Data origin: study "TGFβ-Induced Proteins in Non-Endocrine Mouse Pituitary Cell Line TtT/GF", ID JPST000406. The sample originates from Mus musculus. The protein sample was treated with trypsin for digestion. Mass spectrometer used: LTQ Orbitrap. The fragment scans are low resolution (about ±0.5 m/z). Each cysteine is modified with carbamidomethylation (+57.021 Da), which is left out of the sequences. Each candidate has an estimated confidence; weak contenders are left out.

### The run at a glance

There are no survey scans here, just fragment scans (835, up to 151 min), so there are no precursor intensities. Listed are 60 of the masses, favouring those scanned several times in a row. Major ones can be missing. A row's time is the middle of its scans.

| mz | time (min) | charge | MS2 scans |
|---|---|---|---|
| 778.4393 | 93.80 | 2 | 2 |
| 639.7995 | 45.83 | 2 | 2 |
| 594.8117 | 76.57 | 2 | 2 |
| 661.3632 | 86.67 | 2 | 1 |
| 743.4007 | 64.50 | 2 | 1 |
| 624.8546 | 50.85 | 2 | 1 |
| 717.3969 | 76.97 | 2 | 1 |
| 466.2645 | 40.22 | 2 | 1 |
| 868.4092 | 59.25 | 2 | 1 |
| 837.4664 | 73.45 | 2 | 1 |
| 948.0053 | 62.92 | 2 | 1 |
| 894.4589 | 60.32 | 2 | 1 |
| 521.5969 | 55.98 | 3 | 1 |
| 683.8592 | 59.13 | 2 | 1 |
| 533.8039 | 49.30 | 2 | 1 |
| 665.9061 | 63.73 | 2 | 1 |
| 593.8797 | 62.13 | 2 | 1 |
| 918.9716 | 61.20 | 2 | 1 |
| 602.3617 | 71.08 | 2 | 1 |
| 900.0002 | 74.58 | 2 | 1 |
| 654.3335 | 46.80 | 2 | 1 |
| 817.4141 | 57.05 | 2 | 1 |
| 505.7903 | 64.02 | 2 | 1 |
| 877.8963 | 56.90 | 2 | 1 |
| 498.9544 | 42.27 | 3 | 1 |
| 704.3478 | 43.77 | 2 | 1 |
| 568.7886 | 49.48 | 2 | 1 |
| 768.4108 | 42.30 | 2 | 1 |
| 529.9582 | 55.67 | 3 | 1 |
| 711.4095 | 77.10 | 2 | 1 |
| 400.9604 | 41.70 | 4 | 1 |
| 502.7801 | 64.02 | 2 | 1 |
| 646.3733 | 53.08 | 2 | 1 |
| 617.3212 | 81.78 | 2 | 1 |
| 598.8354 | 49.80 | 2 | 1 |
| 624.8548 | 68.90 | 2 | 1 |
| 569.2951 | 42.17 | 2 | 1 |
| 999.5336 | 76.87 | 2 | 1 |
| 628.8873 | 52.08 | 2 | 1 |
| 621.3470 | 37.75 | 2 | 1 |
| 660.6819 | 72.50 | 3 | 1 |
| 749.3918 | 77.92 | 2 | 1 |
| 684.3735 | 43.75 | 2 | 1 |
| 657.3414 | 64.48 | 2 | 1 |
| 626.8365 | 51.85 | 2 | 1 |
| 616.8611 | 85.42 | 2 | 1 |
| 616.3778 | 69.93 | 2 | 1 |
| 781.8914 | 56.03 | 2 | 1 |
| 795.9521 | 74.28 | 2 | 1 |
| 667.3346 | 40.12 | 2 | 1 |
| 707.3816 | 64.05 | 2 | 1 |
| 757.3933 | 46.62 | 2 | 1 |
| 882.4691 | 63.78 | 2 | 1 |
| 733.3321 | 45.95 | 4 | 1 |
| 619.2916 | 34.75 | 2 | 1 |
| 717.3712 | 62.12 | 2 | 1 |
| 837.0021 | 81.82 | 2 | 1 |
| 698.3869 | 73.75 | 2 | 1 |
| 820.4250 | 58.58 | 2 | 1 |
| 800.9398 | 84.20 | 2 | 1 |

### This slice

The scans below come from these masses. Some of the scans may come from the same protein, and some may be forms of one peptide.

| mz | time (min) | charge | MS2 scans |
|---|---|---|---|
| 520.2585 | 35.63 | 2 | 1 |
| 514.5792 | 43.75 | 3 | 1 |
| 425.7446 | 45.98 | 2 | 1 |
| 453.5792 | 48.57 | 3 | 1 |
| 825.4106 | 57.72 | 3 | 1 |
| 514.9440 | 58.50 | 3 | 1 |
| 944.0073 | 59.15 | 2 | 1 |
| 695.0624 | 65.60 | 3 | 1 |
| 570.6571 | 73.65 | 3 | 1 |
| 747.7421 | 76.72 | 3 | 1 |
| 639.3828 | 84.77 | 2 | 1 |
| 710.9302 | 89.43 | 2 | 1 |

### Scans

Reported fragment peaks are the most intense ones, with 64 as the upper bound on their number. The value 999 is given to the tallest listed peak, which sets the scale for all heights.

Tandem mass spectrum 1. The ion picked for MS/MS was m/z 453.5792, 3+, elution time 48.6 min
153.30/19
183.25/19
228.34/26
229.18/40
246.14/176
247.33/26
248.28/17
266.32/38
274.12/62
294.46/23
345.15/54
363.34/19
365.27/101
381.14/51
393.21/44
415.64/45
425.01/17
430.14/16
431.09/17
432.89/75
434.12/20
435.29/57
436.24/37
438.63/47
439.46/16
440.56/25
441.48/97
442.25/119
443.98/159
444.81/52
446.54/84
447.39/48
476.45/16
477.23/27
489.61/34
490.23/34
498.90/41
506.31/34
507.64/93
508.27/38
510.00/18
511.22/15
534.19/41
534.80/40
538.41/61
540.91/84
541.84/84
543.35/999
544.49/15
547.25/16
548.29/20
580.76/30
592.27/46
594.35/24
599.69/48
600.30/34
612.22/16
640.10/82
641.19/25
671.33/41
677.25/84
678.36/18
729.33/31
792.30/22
Best match: CLALATHDNPLK(+6.02) [0.99]
Labelled peaks:
a2	246.14
y2	266.32
b2	274.12
b3	345.15
y6++	365.27
b8++	441.48
y4	477.23
y9++	507.64
y10++	543.35
y5	592.27
y6	729.33

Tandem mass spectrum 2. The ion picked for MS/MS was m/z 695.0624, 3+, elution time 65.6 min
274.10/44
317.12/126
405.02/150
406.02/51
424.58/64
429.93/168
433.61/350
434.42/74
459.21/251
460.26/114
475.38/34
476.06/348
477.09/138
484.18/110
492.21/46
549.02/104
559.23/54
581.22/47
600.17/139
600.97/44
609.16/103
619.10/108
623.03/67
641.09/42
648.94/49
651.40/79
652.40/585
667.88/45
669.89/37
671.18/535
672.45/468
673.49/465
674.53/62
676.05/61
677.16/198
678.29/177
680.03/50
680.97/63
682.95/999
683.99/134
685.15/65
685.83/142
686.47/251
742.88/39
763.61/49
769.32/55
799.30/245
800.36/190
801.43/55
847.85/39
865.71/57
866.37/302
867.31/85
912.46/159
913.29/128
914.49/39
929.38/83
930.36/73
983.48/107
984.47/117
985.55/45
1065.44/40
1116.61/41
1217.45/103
Best match: not identified

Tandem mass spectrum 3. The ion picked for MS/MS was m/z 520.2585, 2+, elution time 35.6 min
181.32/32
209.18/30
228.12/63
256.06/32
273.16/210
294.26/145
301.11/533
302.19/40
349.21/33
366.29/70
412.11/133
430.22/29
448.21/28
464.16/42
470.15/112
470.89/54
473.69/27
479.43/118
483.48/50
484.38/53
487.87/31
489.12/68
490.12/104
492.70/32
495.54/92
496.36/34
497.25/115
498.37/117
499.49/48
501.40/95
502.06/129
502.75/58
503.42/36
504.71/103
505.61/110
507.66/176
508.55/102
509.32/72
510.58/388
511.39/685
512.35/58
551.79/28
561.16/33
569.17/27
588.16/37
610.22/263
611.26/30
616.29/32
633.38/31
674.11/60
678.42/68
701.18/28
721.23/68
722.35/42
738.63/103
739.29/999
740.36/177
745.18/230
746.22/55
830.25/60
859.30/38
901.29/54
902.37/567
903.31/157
Best match: HYEMLANR(+6.02) [0.99]
Labelled peaks:
a2	273.16
b2	301.11
y3-NH3	349.21
y3	366.29
b3-H2O	412.11
y4	479.43
precursor-H2O++	511.39
b4	561.16
y5	610.22
y5 isotope	611.26
b5	674.11
y6-H2O	721.23
y6	739.29
y6 isotope	740.36
b6	745.18
b6 isotope	746.22
b7	859.30
y7	902.37
y7 isotope	903.31

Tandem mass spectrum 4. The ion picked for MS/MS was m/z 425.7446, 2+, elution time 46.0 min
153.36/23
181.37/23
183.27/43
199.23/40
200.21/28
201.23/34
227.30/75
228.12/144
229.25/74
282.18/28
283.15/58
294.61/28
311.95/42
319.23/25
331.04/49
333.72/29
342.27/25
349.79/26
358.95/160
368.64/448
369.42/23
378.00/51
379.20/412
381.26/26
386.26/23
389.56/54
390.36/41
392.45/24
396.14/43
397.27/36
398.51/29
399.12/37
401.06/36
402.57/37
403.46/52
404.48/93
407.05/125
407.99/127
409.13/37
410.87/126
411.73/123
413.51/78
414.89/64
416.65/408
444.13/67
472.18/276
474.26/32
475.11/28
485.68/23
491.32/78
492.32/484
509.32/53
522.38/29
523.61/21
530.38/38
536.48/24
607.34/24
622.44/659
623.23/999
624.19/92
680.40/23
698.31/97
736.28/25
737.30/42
Best match: GGIMLPEK(+6.02) [0.99]
Labelled peaks:
b3	228.12
y2	282.18
y6++	368.64
y3	379.20
precursor-H2O++	416.65
b5	472.18
y4-H2O	474.26
y4	492.32
y5	623.23
y5 isotope	624.19
b7-H2O	680.40
b7	698.31

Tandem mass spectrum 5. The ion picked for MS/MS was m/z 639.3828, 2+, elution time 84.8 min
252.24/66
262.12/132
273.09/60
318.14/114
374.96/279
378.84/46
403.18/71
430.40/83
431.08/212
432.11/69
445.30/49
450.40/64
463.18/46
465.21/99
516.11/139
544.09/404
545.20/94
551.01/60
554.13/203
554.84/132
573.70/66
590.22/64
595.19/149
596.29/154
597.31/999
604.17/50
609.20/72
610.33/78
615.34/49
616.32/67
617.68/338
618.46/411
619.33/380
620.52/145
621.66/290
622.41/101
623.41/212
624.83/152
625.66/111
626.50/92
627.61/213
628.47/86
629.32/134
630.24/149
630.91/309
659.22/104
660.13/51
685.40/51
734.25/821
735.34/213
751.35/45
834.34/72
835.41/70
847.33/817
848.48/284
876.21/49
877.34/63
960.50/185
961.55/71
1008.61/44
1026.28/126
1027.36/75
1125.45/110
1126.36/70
Best match: GLFIIDPNGVVK(+6.02) [0.99]
Labelled peaks:
b3	318.14
a4	403.18
b4	431.08
b4 isotope	432.11
a5	516.11
b5	544.09
b5 isotope	545.20
y10++	554.13
precursor-H2O++	630.24
b6	659.22
b6 isotope	660.13
y7	734.25
y7 isotope	735.34
y8	847.33
y8 isotope	848.48
y9	960.50
y9 isotope	961.55
b10	1026.28
b10 isotope	1027.36
b11	1125.45
b11 isotope	1126.36

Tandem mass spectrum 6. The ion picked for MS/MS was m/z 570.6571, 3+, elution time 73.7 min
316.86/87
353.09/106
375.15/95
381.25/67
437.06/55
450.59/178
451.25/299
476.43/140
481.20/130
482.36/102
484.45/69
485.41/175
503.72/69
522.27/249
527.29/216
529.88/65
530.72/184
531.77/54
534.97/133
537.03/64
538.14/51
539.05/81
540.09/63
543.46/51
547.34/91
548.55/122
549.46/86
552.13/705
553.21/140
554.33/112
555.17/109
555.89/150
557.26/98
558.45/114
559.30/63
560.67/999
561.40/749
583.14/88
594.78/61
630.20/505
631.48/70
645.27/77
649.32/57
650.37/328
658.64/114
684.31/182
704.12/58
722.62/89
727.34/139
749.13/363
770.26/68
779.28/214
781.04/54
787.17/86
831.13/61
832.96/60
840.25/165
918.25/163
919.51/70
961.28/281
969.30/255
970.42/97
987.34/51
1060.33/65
Best match: VIYQSLEGAVQAGQLK(+6.02) [0.90]
Labelled peaks:
y7++	375.15
y4	451.25
b9++	481.20
y10++	503.72
y5	522.27
b10++	530.72
y11++	560.67
b12++	630.20
y6	650.37
y14++	749.13
b15++	779.28

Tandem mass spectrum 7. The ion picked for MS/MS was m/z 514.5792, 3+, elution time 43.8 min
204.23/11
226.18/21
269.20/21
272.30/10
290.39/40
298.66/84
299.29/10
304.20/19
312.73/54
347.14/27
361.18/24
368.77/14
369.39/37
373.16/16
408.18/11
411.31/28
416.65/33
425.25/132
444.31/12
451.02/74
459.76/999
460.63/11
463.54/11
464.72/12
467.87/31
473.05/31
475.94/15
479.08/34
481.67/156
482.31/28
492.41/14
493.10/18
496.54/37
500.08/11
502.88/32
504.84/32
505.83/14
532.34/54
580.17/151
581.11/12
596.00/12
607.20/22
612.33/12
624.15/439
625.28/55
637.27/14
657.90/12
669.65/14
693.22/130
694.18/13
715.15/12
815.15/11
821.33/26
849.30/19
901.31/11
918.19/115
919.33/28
Best match: MHNQIPQITCDGK [0.99]
Labelled peaks:
b5++	312.73
y6++	347.14
b6++	361.18
y7++	411.31
b7++	425.25
y8++	459.76
y4	479.08
b8++	481.67
b9++	532.34
y5	580.17
y5 isotope	581.11
b5-NH3	607.20
b5	624.15
b5 isotope	625.28
y6	693.22
y6 isotope	694.18
y7	821.33
y8	918.19
y8 isotope	919.33

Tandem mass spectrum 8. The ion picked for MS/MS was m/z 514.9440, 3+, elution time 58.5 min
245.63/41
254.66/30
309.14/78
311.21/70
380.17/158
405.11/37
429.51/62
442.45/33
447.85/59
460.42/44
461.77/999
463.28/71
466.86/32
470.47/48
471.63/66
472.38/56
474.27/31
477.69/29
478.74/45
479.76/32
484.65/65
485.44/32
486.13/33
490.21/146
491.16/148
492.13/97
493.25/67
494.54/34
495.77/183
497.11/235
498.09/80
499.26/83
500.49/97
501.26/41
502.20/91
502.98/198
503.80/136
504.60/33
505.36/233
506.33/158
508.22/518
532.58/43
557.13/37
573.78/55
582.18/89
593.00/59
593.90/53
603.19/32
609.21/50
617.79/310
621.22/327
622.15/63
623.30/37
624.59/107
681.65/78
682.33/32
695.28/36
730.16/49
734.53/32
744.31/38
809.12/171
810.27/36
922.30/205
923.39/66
Best match: HEMLP(+15.99)ANLIQAQR(+6.02) [0.50] or HEM(+15.99)LPANLIQAQR(+6.02) [0.45]
The doubt is over which residue is modified.
Labelled peaks (best match):
y2	309.14
y3	380.17
y8++	460.42
b8++	461.77
y4-H2O	490.21
y4-NH3	491.16
y4	508.22
b10++	582.18
b11++	617.79
y5	621.22
y5 isotope	622.15
b6	695.28
y6	734.53
b7	809.12
b7 isotope	810.27
b8	922.30
b8 isotope	923.39

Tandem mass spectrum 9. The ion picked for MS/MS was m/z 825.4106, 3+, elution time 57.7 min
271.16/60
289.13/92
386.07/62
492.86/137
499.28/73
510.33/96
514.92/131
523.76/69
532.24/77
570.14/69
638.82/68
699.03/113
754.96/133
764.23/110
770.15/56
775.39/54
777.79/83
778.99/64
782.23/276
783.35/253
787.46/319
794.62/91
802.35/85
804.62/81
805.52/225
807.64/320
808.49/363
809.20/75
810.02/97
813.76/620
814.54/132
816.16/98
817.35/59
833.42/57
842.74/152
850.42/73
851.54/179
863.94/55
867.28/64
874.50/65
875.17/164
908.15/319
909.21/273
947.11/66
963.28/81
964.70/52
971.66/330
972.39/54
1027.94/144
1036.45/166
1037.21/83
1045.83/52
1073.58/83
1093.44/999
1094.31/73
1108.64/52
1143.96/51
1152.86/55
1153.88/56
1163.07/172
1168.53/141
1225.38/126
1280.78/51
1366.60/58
Best match: CQNEQLQTAVTQQASQIQQHK(+6.02) [0.90]
Labelled peaks:
b2-H2O	271.16
b2	289.13
b3-NH3	386.07
b4	532.24
y6	787.46
y15++	851.54
y7	874.50
y16++	908.15
y17++	971.66
y18++	1036.45
y9	1073.58
y19++ or b19++	1093.44

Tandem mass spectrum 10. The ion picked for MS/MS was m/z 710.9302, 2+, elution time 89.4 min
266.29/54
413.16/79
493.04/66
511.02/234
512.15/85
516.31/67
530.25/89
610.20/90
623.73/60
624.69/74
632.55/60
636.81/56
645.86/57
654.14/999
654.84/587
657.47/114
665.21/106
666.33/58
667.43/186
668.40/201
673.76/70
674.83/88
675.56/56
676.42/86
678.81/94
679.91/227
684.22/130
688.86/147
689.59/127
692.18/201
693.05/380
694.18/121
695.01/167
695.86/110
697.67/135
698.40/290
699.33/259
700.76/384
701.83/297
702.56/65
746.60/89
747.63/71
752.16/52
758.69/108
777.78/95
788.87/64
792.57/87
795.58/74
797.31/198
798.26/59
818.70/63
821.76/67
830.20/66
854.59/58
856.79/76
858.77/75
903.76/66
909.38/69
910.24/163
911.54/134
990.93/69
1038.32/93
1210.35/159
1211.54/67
Best match: IPGDQIVSVVFIK(+6.02) [0.99]
Labelled peaks:
y3	413.16
b5-H2O	493.04
b5	511.02
y12++	654.14
y6	698.40
y7	797.31
y7 isotope	798.26
b9	909.38
y8	910.24
y9	1038.32
y11	1210.35
y11 isotope	1211.54

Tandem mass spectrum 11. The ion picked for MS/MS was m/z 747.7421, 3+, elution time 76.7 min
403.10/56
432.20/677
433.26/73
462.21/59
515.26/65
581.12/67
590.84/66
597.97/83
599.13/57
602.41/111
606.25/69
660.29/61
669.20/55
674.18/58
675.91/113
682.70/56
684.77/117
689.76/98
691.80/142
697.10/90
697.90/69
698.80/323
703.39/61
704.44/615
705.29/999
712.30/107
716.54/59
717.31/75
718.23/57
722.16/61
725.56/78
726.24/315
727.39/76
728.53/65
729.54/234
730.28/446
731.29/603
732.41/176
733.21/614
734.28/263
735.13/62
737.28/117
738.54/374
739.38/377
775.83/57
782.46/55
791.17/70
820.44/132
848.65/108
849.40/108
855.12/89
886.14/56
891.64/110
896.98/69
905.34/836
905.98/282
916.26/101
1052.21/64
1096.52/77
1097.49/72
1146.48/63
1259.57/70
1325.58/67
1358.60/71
Best match: GSQGPPGPIGPPGLIGEQGIPGPR(+6.02) [0.90]
Labelled peaks:
y4	432.20
y4 isotope	433.26
y10++	515.26
b7	581.12
b14-H2O++	597.97
y6	602.41
b8-H2O	660.29
b16++	691.80
y7-H2O	712.30
y15++	726.24
y7	730.28
y16++	782.46
b18++ or a10	820.44
b10 or b19++	848.65
b20++	905.34
y9	916.26
b15	1325.58

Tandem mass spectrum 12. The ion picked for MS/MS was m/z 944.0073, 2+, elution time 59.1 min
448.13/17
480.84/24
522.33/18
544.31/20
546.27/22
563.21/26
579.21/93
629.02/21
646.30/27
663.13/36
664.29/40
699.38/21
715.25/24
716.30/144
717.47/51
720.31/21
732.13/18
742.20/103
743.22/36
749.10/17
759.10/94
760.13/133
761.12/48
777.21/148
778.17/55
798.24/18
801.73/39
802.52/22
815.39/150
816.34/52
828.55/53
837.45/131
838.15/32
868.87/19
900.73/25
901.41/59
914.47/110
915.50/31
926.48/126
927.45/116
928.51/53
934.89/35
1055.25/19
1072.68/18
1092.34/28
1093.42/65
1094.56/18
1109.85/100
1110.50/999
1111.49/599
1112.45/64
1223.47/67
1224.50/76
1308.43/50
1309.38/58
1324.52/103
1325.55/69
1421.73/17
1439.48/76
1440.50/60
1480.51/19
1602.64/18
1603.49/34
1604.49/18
Best match: NVAYDTLPVVVHGNGPTK(+6.02) [0.99]
Labelled peaks:
b4	448.13
b5-NH3	546.27
b5	563.21
y6	579.21
b6-H2O	646.30
b6	664.29
y7	716.30
y7 isotope	717.47
y14++	720.31
b7-H2O	759.10
b7-NH3	760.13
b7-NH3 isotope	761.12
b7	777.21
b7 isotope	778.17
y15++	801.73
y8	815.39
y8 isotope	816.34
y16++	837.45
y9	914.47
y9 isotope	915.50
precursor-H2O++	934.89
y11-NH3	1093.42
y11-NH3 isotope	1094.56
y11	1110.50
y11 isotope	1111.49
y12	1223.47
b12	1308.43
y13	1324.52
y13 isotope	1325.55

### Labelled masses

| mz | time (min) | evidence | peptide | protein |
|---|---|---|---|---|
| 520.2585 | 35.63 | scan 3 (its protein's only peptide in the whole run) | HYEMLANR(+6.02) | Sec23b (rests on one peptide) |
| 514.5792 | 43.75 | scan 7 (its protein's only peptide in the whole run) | MHNQIPQITCDGK | Ddx1 (rests on one peptide) |
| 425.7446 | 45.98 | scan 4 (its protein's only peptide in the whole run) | GGIMLPEK(+6.02) | Hspe1 (rests on one peptide) |
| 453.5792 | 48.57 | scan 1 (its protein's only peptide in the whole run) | CLALATHDNPLK(+6.02) | Atp2a2 (rests on one peptide) |
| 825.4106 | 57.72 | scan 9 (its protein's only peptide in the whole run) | CQNEQLQTAVTQQASQIQQHK(+6.02) | Uso1 (rests on one peptide) |
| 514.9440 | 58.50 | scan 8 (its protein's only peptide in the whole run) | HEMLP(+15.99)ANLIQAQR(+6.02) (site uncertain) | Pgd (rests on one peptide) |
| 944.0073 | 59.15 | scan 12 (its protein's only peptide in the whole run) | NVAYDTLPVVVHGNGPTK(+6.02) | Plod3 (rests on one peptide) |
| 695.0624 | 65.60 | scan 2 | unknown | - |
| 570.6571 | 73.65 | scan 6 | VIYQSLEGAVQAGQLK(+6.02) | Plec |
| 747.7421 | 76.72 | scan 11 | GSQGPPGPIGPPGLIGEQGIPGPR(+6.02) | Col6a3 |
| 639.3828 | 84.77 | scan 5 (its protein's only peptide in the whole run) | GLFIIDPNGVVK(+6.02) | Prdx3 (rests on one peptide) |
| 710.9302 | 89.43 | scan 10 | IPGDQIVSVVFIK(+6.02) | Hspg2 |